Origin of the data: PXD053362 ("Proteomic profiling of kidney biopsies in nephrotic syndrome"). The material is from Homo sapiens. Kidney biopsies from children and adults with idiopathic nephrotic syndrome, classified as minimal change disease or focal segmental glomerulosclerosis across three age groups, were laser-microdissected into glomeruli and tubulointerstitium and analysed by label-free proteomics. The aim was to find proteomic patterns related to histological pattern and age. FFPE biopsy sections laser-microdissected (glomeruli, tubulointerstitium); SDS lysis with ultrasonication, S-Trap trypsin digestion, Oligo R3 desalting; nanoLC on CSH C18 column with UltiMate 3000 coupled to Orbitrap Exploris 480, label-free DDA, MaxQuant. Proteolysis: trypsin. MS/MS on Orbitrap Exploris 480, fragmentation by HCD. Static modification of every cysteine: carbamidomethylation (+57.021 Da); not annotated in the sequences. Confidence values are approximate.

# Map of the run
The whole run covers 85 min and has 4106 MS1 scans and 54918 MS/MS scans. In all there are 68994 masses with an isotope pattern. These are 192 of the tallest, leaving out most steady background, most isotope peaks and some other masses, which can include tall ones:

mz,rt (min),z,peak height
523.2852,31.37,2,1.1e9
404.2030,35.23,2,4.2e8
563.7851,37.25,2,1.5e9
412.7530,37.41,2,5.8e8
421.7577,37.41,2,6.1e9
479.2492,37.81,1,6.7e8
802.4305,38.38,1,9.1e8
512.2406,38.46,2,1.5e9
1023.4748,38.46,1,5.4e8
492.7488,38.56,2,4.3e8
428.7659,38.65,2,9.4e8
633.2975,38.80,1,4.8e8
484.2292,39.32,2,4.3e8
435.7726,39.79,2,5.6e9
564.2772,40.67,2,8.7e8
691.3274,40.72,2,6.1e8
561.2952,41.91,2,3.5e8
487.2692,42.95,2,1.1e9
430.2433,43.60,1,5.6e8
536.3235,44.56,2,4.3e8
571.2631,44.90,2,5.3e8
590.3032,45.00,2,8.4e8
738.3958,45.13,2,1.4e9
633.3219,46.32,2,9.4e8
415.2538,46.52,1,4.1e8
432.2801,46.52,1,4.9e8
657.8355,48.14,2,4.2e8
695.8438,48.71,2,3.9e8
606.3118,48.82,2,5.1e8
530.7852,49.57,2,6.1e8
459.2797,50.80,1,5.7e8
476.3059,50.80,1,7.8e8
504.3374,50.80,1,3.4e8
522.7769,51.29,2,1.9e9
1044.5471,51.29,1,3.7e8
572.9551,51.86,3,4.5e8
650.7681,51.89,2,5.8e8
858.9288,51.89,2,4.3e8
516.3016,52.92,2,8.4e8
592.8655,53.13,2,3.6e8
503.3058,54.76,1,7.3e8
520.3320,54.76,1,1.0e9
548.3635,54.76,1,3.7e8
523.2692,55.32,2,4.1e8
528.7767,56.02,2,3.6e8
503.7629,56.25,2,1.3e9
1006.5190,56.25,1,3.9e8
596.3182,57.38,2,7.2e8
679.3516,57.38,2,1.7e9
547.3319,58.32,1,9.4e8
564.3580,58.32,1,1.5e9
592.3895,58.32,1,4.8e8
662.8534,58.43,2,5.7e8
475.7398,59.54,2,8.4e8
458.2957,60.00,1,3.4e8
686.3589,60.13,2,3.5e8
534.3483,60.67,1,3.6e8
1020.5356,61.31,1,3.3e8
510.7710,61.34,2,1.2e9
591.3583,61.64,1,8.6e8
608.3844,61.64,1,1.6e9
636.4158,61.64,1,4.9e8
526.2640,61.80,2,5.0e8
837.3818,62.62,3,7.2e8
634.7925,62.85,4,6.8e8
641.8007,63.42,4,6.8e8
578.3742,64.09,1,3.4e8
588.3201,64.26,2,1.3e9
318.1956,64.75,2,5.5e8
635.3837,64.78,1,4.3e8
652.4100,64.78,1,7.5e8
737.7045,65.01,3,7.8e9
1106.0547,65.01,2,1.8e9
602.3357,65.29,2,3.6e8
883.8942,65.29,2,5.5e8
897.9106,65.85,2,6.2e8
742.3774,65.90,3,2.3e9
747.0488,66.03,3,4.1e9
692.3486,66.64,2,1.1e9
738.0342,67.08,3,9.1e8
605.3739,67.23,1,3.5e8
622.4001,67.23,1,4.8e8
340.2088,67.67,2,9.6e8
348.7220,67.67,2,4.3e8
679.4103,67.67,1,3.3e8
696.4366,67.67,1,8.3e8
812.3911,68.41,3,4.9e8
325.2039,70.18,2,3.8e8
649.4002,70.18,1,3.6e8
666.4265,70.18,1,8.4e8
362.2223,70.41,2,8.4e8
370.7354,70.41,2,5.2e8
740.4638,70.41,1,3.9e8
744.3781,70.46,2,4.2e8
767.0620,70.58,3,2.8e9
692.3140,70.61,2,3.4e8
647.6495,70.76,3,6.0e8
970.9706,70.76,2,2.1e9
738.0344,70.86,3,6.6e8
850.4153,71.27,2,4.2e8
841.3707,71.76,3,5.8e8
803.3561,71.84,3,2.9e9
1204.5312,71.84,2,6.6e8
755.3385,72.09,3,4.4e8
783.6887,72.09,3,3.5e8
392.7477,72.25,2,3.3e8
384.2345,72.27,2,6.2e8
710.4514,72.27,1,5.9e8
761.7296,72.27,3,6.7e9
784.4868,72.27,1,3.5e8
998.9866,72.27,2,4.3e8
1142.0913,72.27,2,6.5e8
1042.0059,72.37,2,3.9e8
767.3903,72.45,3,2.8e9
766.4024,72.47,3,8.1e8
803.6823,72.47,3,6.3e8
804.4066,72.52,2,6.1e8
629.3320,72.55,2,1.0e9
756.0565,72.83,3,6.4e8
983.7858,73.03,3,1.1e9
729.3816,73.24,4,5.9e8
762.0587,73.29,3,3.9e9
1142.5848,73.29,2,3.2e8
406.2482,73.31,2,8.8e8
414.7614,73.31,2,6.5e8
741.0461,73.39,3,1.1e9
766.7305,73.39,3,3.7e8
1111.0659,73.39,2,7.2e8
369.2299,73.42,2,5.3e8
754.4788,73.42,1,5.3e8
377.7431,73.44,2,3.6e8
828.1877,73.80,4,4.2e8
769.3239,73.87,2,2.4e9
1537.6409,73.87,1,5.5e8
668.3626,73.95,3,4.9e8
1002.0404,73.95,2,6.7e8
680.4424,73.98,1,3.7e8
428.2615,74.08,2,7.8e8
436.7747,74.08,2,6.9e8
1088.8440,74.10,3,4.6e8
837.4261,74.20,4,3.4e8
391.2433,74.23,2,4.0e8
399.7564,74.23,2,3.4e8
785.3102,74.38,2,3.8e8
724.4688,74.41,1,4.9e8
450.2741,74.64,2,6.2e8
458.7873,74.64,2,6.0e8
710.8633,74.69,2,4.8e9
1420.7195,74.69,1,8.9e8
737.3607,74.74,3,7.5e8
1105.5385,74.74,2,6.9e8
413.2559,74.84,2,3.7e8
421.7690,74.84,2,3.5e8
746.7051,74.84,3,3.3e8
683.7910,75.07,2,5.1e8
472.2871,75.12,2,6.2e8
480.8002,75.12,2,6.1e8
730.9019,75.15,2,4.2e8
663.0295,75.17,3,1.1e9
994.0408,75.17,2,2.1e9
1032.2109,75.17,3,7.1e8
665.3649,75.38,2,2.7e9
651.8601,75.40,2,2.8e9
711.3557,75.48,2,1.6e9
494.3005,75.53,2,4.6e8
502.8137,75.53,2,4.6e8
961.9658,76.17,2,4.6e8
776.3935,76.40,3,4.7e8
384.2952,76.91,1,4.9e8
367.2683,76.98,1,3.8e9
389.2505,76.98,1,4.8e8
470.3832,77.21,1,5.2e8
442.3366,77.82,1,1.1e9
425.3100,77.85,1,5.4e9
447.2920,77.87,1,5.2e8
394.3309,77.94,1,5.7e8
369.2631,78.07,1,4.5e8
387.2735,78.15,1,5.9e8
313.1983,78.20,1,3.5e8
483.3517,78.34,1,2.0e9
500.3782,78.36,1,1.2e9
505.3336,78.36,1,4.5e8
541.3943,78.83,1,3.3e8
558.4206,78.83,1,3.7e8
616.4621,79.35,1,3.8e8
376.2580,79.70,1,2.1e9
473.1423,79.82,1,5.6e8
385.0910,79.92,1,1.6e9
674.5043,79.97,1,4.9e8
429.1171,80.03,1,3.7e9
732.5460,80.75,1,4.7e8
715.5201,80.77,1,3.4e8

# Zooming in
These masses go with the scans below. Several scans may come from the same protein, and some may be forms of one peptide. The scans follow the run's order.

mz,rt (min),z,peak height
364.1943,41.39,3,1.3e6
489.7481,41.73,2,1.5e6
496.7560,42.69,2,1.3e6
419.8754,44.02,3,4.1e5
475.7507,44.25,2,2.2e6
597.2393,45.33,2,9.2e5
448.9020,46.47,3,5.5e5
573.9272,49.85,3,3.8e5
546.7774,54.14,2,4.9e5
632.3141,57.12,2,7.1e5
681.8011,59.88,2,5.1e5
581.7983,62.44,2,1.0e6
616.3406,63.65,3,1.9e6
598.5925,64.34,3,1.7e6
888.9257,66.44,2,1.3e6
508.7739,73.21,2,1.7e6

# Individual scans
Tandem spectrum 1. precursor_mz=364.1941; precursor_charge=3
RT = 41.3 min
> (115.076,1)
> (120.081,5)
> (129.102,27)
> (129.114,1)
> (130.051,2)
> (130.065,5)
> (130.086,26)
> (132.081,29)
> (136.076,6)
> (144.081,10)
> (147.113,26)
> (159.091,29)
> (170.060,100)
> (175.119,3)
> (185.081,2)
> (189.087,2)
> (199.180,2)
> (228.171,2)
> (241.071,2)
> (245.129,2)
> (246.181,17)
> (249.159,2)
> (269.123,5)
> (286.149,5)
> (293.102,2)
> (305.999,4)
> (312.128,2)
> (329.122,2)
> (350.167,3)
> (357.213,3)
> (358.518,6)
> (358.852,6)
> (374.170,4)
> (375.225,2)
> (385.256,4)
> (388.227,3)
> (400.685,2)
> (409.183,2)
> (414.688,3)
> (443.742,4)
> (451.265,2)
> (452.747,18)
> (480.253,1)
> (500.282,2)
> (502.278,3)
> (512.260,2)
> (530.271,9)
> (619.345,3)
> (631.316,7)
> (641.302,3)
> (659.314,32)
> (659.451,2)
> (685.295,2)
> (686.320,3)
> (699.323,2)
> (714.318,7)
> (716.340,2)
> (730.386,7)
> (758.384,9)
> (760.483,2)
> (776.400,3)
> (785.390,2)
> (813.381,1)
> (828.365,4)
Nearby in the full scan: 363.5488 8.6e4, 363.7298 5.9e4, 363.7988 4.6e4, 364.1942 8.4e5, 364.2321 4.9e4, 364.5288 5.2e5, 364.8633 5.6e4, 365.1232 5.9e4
Ion assignments:
147.11	y1 +K
246.18	y2 +V
375.23	y3 +E
619.35	y5 +PF
388.23	y6++ +R
452.75	y7++ +E
129.10	y1-H2O
130.09	y1-NH3
228.17	y2-H2O
357.21	y3-H2O
443.74	y7-H2O++
699.32	b5-NH3
350.17	b5-NH3++
828.37	b6-NH3
414.69	b6-NH3++
358.52	precursor-NH3+++
374.17	int. PFE
530.27	int. ERPF
120.08	F immonium
129.11	R immonium
159.09	W immonium
358.85	precursor-NH3+++ M+1
Proposed peptide: WERPFEVK (confidence 99%)
Source protein: Alpha-1-antitrypsin (SERPINA1, P01009)

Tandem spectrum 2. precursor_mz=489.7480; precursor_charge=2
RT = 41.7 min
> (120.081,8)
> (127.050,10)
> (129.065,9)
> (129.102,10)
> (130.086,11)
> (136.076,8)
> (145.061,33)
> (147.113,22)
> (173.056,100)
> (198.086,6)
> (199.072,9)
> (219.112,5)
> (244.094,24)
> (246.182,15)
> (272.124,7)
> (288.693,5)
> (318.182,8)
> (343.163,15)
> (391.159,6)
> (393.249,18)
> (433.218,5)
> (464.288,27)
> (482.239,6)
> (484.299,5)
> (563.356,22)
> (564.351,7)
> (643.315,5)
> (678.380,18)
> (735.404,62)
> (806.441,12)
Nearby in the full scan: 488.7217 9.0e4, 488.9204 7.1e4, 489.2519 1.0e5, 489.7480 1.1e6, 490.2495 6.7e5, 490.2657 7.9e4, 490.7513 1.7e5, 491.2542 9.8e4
Ion assignments:
147.11	y1 +K
246.18	y2 +V
393.25	y3 +F
464.29	y4 +A
563.36	y5 +V
678.38	y6 +D
735.40	y7 +G
806.44	y8 +A
173.06	b2 +DG
244.09	b3 +A
129.10	y1-H2O
130.09	y1-NH3
145.06	a2
129.07	int. GA
219.11	int. AF
272.12	int. GDV
318.18	int. VAF
343.16	int. AGDV
120.08	F immonium
Proposed peptide: DGAGDVAFVK (confidence 99%)
Source protein: Serotransferrin (TF, P02787)

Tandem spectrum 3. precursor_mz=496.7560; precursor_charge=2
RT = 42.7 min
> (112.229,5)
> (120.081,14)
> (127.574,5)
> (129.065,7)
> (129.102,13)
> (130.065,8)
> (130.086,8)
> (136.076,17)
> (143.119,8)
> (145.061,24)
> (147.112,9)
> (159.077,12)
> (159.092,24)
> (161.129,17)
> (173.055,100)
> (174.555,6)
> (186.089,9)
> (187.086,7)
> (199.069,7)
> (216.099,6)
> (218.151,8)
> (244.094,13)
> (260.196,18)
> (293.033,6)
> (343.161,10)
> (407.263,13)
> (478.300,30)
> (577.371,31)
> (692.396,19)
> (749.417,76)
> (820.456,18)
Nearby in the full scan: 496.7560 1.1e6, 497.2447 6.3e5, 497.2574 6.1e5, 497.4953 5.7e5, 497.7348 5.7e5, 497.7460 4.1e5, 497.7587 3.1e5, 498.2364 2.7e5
Ion assignments: -
Proposed peptide: not identified

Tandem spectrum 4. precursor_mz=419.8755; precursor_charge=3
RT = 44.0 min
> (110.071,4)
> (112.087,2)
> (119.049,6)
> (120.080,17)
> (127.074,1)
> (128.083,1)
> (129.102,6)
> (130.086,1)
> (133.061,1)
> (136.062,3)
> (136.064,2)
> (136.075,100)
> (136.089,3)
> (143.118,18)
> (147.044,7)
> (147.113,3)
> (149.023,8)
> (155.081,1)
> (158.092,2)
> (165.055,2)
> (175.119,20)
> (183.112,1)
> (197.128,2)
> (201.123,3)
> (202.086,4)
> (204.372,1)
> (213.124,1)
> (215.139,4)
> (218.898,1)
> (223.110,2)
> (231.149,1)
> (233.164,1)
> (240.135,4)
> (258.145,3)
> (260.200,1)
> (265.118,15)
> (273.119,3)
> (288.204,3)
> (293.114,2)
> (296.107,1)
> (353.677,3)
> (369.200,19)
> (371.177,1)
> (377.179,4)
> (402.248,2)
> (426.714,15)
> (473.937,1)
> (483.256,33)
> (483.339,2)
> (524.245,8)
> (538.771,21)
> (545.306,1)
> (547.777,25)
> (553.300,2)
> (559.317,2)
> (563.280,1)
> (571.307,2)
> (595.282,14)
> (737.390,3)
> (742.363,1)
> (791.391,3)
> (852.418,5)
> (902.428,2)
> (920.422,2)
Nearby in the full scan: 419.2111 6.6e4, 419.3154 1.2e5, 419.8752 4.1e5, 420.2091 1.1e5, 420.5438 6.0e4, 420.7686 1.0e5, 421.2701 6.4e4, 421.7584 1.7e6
Ion assignments:
175.12	y1 +R
377.18	y3 +SD
524.25	y4 +F
595.28	y5 +A
737.39	y6 +K(me)
369.20	y6++
852.42	y7 +D
426.71	y7++
483.26	y8++ +L
547.78	y9++ +E
293.11	b2 +YE
158.09	y1-NH3
273.12	y2-NH3
538.77	y9-H2O++
265.12	a2
258.15	int. DK(me)
112.09	R-NH3 immonium
120.08	F immonium
136.08	Y immonium
Proposed peptide: YELDK(me)AFSDR (confidence 90%)
Source protein: Complement C3 (C3, P01024)

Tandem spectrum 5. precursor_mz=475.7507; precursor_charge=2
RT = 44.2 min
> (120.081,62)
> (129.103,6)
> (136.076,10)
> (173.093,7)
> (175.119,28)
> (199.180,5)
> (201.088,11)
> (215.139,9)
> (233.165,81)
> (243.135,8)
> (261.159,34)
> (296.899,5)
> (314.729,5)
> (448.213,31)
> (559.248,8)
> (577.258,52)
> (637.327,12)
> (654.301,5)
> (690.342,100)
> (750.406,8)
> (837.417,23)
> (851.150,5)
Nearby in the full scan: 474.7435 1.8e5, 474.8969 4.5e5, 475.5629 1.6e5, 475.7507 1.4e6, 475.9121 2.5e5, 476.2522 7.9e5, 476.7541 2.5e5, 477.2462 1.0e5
Ion assignments:
175.12	y1 +R
448.21	y4 +ASD
577.26	y5 +E
690.34	y6 +L
837.42	y7 +F
261.16	b2 +LF
559.25	y5-H2O
233.17	a2
173.09	int. EA-CO
201.09	int. EA
215.14	int. LE-CO
243.14	int. LE
120.08	F immonium
Proposed peptide: LFLEASDR (confidence 99%)
Source protein: Cadherin-16 (CDH16, O75309)

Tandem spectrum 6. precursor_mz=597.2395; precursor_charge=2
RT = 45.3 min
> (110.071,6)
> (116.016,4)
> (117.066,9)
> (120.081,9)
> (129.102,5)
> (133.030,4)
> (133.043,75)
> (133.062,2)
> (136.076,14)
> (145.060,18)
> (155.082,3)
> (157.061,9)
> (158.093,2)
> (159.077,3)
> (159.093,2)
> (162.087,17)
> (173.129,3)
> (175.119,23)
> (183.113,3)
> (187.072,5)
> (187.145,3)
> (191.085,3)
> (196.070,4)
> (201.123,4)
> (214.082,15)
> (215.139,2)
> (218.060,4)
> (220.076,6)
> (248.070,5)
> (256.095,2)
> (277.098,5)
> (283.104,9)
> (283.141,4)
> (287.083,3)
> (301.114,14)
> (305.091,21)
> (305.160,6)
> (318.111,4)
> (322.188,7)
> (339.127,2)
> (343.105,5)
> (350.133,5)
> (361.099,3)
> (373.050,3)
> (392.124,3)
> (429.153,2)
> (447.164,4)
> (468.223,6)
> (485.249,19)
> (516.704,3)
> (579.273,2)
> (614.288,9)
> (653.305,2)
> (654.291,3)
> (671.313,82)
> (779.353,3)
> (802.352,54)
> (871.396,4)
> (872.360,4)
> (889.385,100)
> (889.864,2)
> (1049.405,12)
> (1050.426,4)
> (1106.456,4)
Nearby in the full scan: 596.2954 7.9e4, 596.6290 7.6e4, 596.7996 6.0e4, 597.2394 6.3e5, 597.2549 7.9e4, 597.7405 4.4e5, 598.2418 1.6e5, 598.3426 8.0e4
Ion assignments:
175.12	y1 +R
322.19	y2 +F
485.25	y3 +Y
614.29	y4 +E
671.31	y5 +G
802.35	y6 +M
889.39	y7 +S
1049.41	y8 +C
145.06	b2 +SG
305.09	b3 +C
392.12	b4 +S
158.09	y1-NH3
305.16	y2-NH3
468.22	y3-NH3
653.31	y5-H2O
654.29	y5-NH3
872.36	y7-NH3
516.70	y8-NH3++
287.08	b3-H2O
117.07	a2
277.10	a3
159.08	int. GE-CO
187.07	int. GE
218.06	int. GC
220.08	int. CS-CO
248.07	int. CS
318.11	int. MGE
350.13	int. GEY
120.08	F immonium
133.04	C(cam) immonium
136.08	Y immonium
Proposed peptide: SGCSMGEYFR (confidence 99%)
Source protein: ATP synthase F(1) complex subunit alpha, mitochondrial (ATP5F1A, P25705)

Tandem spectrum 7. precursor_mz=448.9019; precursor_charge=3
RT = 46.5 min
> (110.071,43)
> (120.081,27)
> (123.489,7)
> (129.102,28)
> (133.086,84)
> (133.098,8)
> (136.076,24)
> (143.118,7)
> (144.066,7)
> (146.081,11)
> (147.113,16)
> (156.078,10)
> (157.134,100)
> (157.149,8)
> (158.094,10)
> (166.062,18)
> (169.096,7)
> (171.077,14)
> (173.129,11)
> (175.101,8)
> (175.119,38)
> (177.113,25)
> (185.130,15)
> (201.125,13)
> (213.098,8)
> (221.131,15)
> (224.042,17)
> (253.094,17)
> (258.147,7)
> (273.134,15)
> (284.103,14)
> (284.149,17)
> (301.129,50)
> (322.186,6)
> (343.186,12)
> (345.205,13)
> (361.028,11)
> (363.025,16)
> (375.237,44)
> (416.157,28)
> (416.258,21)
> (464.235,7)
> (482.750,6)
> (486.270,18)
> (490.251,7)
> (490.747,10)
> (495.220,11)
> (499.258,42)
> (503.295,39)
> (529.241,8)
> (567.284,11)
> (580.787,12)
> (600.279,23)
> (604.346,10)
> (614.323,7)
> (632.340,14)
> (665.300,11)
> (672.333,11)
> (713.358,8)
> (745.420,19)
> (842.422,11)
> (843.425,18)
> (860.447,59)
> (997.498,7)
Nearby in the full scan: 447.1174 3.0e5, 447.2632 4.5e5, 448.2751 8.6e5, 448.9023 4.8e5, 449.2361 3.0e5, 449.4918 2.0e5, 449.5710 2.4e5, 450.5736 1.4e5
Ion assignments:
175.12	y1 +R
375.24	y3 +SI
503.30	y4 +Q
632.34	y5 +E
745.42	y6 +L
860.45	y7 +D
997.50	y8 +H
499.26	y8++
580.79	y9++ +Y
185.13	b2 +AI
600.28	b5 +YHD
713.36	b6 +L
529.24	b9++ +EQS
158.09	y1-NH3
486.27	y4-NH3
614.32	y5-H2O
842.42	y7-H2O
843.43	y7-NH3
490.25	y8-H2O++
490.75	y8-NH3++
157.13	a2
173.13	int. SI-CO
201.13	int. SI
253.09	int. HD
273.13	int. YH-CO
301.13	int. YH
416.16	int. YHD
495.22	int. HDLE
110.07	H immonium
136.08	Y immonium
Proposed peptide: AIYHDLEQSIR (confidence 99%)
Source protein: Protein kinase C and casein kinase substrate in neurons protein 2 (PACSIN2, Q9UNF0)

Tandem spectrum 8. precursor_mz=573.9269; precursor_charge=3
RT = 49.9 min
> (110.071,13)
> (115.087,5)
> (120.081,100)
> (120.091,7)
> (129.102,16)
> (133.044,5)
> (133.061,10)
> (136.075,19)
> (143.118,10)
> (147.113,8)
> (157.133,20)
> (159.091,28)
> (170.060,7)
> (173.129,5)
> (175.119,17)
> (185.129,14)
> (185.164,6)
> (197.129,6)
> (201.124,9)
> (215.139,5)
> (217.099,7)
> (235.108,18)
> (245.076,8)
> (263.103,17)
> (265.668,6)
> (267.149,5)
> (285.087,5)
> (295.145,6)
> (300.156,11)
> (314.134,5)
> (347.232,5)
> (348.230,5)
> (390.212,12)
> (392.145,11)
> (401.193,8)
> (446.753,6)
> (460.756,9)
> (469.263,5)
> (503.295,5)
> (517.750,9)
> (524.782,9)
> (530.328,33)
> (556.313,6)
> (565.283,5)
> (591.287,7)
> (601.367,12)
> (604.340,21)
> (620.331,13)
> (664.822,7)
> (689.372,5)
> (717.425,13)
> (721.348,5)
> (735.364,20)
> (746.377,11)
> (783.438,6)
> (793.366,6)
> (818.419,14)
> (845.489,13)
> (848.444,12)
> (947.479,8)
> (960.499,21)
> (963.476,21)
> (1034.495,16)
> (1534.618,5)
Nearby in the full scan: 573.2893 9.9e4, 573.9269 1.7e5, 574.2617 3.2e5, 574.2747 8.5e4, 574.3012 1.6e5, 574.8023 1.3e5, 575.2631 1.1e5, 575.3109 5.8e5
Ion assignments:
147.11	y1 +K
530.33	y5
265.67	y5++
601.37	y6 +A
818.42	y8 +GC
1034.50	y10 +SE
517.75	y10++
591.29	y11++ +F
664.82	y12++ +F
263.10	b2 +FD
392.15	b3 +E
129.10	y1-H2O
235.11	a2
120.08	F immonium
133.04	C(cam) immonium
Proposed peptide: FDEFFSEGCAPGSK(me)K (confidence 85%)
Source protein: Serotransferrin (TF, P02787)

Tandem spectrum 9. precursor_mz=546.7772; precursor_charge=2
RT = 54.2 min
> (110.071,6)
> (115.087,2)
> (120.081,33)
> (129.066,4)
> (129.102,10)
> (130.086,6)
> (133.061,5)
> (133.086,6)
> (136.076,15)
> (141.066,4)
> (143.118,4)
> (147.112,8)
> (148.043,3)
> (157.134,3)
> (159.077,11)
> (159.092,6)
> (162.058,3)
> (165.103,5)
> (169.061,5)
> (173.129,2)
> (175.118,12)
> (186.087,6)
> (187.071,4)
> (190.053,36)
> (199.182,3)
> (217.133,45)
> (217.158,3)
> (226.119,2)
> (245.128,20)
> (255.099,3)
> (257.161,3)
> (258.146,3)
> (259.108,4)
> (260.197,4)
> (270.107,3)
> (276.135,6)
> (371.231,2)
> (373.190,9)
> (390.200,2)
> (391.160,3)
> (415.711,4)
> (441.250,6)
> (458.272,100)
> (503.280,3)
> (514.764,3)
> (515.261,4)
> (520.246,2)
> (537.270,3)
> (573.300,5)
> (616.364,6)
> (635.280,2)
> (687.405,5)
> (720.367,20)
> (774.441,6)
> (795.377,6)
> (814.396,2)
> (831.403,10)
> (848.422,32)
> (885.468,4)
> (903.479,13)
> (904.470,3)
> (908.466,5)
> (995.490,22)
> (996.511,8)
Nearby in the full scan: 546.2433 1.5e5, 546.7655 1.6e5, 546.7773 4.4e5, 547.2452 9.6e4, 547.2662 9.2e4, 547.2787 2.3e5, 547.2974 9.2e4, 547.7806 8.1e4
Ion assignments:
175.12	y1 +R
458.27	y4 +PSV
573.30	y5 +D
720.37	y6 +F
848.42	y7 +Q
995.49	y8 +F
245.13	b2 +PF
373.19	b3 +Q
520.25	b4 +F
635.28	b5 +D
257.16	y2-NH3
441.25	y4-NH3
831.40	y7-NH3
415.71	y7-H2O++
217.13	a2
276.14	int. FQ
391.16	int. QFD
120.08	F immonium
Proposed peptide: PFQFDPSVR (confidence 99%)
Source protein: Extracellular matrix organizing protein FRAS1 (FRAS1, Q86XX4)

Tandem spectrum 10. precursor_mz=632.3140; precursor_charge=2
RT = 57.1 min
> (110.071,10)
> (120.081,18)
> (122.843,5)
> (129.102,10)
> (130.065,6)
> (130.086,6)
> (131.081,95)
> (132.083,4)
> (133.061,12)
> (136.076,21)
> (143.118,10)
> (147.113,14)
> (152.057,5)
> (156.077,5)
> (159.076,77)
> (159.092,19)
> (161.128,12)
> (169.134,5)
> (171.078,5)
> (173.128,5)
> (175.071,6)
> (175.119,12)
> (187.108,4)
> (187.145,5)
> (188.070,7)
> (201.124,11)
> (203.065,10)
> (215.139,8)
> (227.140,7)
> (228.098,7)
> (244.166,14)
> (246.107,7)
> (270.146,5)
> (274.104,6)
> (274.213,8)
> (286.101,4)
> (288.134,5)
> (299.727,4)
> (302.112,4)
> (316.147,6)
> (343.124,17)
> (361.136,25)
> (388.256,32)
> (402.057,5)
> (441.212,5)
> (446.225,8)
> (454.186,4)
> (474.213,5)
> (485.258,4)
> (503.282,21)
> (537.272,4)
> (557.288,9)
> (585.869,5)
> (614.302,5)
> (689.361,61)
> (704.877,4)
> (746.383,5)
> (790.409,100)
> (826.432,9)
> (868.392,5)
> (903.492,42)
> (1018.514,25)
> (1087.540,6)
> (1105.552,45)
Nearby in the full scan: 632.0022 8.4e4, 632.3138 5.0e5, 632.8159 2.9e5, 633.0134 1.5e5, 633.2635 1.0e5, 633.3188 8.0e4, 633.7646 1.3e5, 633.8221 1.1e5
Ion assignments: -
Proposed peptide: none found

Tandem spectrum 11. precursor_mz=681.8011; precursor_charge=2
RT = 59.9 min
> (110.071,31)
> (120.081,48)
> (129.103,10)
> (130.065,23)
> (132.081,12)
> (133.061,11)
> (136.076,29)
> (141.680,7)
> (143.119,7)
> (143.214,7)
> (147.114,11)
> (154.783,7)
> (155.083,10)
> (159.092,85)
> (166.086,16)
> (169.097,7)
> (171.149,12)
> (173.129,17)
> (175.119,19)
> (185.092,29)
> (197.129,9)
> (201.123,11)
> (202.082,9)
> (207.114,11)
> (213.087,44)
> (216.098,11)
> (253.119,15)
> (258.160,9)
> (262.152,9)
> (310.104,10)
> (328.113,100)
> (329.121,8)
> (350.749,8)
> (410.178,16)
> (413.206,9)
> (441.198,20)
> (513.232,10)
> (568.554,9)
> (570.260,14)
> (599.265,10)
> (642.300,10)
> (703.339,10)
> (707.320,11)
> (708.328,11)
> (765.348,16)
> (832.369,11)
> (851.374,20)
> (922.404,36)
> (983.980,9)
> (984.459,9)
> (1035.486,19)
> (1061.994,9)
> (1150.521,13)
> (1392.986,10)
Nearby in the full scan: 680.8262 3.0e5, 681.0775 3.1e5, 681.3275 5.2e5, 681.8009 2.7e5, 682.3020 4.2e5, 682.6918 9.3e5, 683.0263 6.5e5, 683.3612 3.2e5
Ion assignments:
166.09	y1 +F
253.12	y2 +S
513.23	y4 +PY
570.26	y5 +G
707.32	y6 +H
851.37	y8 +SG
922.40	y9 +A
1035.49	y10 +L
1150.52	y11 +D
213.09	b2 +DP
328.11	b3 +D
441.20	b4 +L
599.27	b6 +AS
310.10	b3-H2O
832.37	b9-H2O
185.09	a2
413.21	a4
155.08	int. GP
216.10	int. ASG
110.07	H immonium
120.08	F immonium
136.08	Y immonium
Proposed peptide: DPDLASGHGPYSF (confidence 99%)
Source protein: Cadherin-16 (CDH16, O75309)

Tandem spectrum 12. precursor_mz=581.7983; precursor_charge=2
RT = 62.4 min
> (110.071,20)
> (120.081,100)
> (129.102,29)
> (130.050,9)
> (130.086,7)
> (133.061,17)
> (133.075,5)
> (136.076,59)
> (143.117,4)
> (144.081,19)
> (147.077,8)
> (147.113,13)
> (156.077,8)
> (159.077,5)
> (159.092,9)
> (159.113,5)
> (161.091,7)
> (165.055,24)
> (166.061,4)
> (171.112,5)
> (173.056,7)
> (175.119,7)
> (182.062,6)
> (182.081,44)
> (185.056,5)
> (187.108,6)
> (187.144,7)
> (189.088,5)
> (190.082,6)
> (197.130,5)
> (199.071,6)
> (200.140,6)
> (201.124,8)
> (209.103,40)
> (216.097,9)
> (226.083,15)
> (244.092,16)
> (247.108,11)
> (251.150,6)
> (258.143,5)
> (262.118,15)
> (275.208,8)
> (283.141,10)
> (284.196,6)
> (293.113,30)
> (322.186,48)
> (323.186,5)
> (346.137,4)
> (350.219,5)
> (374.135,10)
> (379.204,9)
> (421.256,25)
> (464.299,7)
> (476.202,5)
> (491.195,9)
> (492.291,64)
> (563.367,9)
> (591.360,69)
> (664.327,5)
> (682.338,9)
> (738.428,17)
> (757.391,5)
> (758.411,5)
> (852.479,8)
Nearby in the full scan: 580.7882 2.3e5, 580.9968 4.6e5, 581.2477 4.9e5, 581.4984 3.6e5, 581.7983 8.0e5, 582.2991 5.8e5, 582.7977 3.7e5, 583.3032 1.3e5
Ion assignments:
182.08	y1 +Y
209.10	b2 +AH
322.19	b3 +L
421.26	b4 +V
492.29	b5 +A
591.36	b6 +V
738.43	b7 +F
852.48	b8 +N
293.11	y2-H2O
464.30	a5
563.37	a6
143.12	int. VA-CO
171.11	int. VA
216.10	int. NE-CO
226.08	int. NE-H2O
244.09	int. NE
251.15	int. HL
262.12	int. FN
284.20	int. LVA
350.22	int. HLV
110.07	H immonium
120.08	F immonium
136.08	Y immonium
Proposed peptide: AHLVAVFNEY (confidence 99%)
Source protein: Annexin A11 (ANXA11, P50995)

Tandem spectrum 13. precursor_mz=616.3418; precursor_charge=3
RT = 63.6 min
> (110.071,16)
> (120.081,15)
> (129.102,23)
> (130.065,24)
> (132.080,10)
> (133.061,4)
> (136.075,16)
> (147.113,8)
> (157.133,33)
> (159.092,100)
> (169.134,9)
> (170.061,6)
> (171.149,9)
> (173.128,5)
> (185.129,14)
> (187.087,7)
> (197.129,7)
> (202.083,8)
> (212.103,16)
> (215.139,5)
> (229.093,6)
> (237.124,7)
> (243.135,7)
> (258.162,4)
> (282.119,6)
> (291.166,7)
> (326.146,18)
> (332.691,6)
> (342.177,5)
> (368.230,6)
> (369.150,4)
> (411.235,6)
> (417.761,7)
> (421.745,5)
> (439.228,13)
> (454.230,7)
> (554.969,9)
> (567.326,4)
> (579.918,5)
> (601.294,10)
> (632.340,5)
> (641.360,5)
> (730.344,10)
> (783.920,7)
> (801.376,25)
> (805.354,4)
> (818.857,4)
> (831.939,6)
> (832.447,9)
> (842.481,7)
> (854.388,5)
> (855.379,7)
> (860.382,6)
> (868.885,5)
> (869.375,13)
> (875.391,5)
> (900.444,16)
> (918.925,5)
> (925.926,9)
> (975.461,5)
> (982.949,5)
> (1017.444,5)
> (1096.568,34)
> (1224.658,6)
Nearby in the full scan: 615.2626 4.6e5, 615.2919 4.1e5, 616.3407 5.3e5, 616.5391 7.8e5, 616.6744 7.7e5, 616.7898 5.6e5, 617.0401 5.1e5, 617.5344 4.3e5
Ion assignments:
147.11	y1 +K
291.17	y3 +GS
454.23	y4 +Y
601.29	y5 +F
730.34	y6 +E
801.38	y7 +A
900.44	y8 +V
1096.57	y10 +PV
1224.66	y11 +K
831.94	y15++
554.97	y15+++
185.13	b2 +LA
129.10	y1-H2O
157.13	a2
326.15	int. PNN
342.18	int. NNL
439.23	int. PNNL
567.33	int. PNNLK
120.08	F immonium
136.08	Y immonium
832.45	y15++ M+1
Proposed peptide: LAPNNLKPVVAEFYGSK (confidence 99%)
Source protein: Serotransferrin (TF, P02787)

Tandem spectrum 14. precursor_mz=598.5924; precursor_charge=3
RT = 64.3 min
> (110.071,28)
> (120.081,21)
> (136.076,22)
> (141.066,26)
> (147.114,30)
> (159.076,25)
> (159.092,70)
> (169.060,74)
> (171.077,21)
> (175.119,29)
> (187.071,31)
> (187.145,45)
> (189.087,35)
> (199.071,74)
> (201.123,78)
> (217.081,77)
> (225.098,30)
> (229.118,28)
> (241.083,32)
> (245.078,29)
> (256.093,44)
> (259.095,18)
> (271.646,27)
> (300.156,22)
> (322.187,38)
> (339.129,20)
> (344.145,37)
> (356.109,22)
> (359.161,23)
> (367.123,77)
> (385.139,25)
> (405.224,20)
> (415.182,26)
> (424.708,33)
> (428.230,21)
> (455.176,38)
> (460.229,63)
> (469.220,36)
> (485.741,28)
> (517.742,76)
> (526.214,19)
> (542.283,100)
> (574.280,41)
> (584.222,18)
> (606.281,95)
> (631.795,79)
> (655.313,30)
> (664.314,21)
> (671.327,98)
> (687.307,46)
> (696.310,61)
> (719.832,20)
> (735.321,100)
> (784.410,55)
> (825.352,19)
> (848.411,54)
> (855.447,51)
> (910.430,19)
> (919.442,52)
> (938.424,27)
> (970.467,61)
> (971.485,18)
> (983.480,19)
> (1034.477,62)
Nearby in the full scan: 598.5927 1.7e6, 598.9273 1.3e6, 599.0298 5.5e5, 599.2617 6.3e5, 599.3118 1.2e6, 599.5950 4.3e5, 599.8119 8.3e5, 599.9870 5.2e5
Ion assignments:
175.12	y1 +R
322.19	y2 +F
469.22	y3 +M(ox)
606.28	y4 +H
735.32	y5 +E
848.41	y6 +L
424.71	y6++
919.44	y7 +A
460.23	y7++
1034.48	y8 +D
517.74	y8++
574.28	y9++ +L
631.80	y10++ +D
696.31	y11++ +E
187.07	b2 +EG
405.22	y3-CH4SO
542.28	y4-CH4SO
671.33	y5-CH4SO
359.16	y5-H2O++
784.41	y6-CH4SO
855.45	y7-CH4SO
428.23	y7-CH4SO++
970.47	y8-CH4SO
485.74	y8-CH4SO++
664.31	y11-CH4SO++
687.31	y11-H2O++
169.06	b2-H2O
256.09	b3-H2O
385.14	b4-H2O
159.08	a2
189.09	int. SE-CO
199.07	int. SE-H2O
201.12	int. DL-CO
217.08	int. SE
229.12	int. DL
245.08	int. ED
300.16	int. LDA
344.15	int. DLD
415.18	int. DLDA
110.07	H immonium
120.08	F immonium
Proposed peptide: EGSEEDLDALEHM(ox)FR (confidence 99%)
Source protein: Caspase-14 (CASP14, P31944), a common contaminant

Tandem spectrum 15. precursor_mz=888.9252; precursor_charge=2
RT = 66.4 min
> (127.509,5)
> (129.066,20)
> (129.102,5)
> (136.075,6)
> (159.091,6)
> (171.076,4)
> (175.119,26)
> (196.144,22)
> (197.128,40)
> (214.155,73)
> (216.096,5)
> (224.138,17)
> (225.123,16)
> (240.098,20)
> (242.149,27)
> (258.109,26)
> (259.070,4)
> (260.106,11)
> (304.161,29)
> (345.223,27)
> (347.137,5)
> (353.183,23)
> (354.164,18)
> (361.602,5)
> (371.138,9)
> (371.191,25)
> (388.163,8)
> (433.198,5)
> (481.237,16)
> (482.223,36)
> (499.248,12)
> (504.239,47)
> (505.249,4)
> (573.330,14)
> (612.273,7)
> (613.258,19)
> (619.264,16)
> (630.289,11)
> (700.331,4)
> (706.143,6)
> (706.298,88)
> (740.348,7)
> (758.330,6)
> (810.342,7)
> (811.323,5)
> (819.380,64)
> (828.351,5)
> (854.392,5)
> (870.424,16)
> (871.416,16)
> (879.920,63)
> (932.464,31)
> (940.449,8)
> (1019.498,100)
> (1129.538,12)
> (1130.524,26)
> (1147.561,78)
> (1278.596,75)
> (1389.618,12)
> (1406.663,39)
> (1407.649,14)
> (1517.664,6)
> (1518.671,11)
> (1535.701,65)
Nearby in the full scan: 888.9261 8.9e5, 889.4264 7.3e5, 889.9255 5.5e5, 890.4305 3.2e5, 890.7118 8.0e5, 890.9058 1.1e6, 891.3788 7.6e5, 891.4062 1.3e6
Ion assignments:
175.12	y1 +R
304.16	y2 +E
433.20	y3 +E
504.24	y4 +A
619.26	y5 +D
706.30	y6 +S
819.38	y7 +I
932.46	y8 +L
1019.50	y9 +S
1147.56	y10 +Q
1278.60	y11 +M
1406.66	y12 +Q
1535.70	y13 +E
242.15	b2 +QI
371.19	b3 +E
499.25	b4 +Q
630.29	b5 +M
1129.54	y10-H2O
1130.52	y10-NH3
1389.62	y12-NH3
1518.67	y13-NH3
224.14	b2-H2O
225.12	b2-NH3
353.18	b3-H2O
354.16	b3-NH3
481.24	b4-H2O
482.22	b4-NH3
612.27	b5-H2O
613.26	b5-NH3
828.35	b7-NH3
940.45	b8-H2O
214.16	a2
879.92	precursor-H2O++
216.10	int. QS
240.10	int. EQ-H2O
258.11	int. EQ
260.11	int. QM
347.14	int. MQS
388.16	int. QMQ
Proposed peptide: QIEQMQSLISDAEER (confidence 99%)
Source protein: Keratin, type II cytoskeletal 1b (KRT77, Q7Z794) (or a close relative), a common contaminant

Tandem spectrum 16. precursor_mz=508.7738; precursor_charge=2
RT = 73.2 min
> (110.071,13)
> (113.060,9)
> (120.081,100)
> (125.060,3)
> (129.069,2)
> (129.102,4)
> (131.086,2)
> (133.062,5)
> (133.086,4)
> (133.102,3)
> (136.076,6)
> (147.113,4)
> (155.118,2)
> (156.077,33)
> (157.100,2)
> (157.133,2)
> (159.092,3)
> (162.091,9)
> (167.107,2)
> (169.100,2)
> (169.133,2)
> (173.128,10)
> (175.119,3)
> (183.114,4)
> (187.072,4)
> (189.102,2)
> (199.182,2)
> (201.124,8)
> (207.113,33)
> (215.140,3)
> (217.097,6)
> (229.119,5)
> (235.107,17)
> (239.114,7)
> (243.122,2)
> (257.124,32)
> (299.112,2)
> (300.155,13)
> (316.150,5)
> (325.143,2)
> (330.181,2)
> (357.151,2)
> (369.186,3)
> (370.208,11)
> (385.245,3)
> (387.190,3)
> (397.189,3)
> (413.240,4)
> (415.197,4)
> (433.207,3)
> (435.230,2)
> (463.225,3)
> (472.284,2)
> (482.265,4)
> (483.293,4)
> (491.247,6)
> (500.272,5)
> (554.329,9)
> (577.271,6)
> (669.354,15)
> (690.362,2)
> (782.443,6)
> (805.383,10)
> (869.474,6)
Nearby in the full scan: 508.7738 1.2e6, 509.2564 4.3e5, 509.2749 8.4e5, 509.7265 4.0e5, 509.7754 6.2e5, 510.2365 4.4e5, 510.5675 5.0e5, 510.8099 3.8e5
Ion assignments:
156.08	y1 +H
257.12	y2 +T
370.21	y3 +I
483.29	y4 +L
554.33	y5 +A
669.35	y6 +D
782.44	y7 +L
869.47	y8 +S
235.11	b2 +FS
239.11	y2-H2O
217.10	b2-H2O
330.18	b3-H2O
207.11	a2
173.13	int. SL-CO
183.11	int. SL-H2O
187.07	int. DA
201.12	int. SL
215.14	int. IT
229.12	int. LD
300.16	int. LDA
316.15	int. SLD
387.19	int. SLDA
413.24	int. LDAL
110.07	H immonium
120.08	F immonium
Proposed peptide: FSLDALITH (confidence 99%)
Source protein: All-trans-retinol dehydrogenase [NAD(+)] ADH1B (ADH1B, P00325) (or a close relative)

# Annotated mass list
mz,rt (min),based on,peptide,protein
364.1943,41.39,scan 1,WERPFEVK,SERPINA1
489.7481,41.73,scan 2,DGAGDVAFVK,TF
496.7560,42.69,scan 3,unassigned,-
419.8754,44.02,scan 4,YELDK(me)AFSDR,C3
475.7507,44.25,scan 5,LFLEASDR,CDH16
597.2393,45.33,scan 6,SGCSMGEYFR,ATP5F1A
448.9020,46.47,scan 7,AIYHDLEQSIR,PACSIN2
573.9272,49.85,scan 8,FDEFFSEGCAPGSK(me)K,TF
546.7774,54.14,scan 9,PFQFDPSVR,FRAS1
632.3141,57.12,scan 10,unassigned,-
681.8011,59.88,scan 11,DPDLASGHGPYSF,CDH16
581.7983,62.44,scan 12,AHLVAVFNEY,ANXA11
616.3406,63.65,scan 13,LAPNNLKPVVAEFYGSK,TF
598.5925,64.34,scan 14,EGSEEDLDALEHM(ox)FR,"CASP14, a contaminant"
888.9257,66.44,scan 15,QIEQMQSLISDAEER,"KRT77 (or a close relative), a contaminant"
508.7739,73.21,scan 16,FSLDALITH,ADH1B (or a close relative)

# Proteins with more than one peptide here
- Scans 2, 8 and 13: 3 peptides of Serotransferrin (TF, P02787). These scans cover residues 91-107, 216-225 and 495-509 of its 698 residues.
- Scans 5 and 11: 2 peptides of Cadherin-16 (CDH16, O75309). These scans cover residues 146-153 and 692-704 of its 829 residues.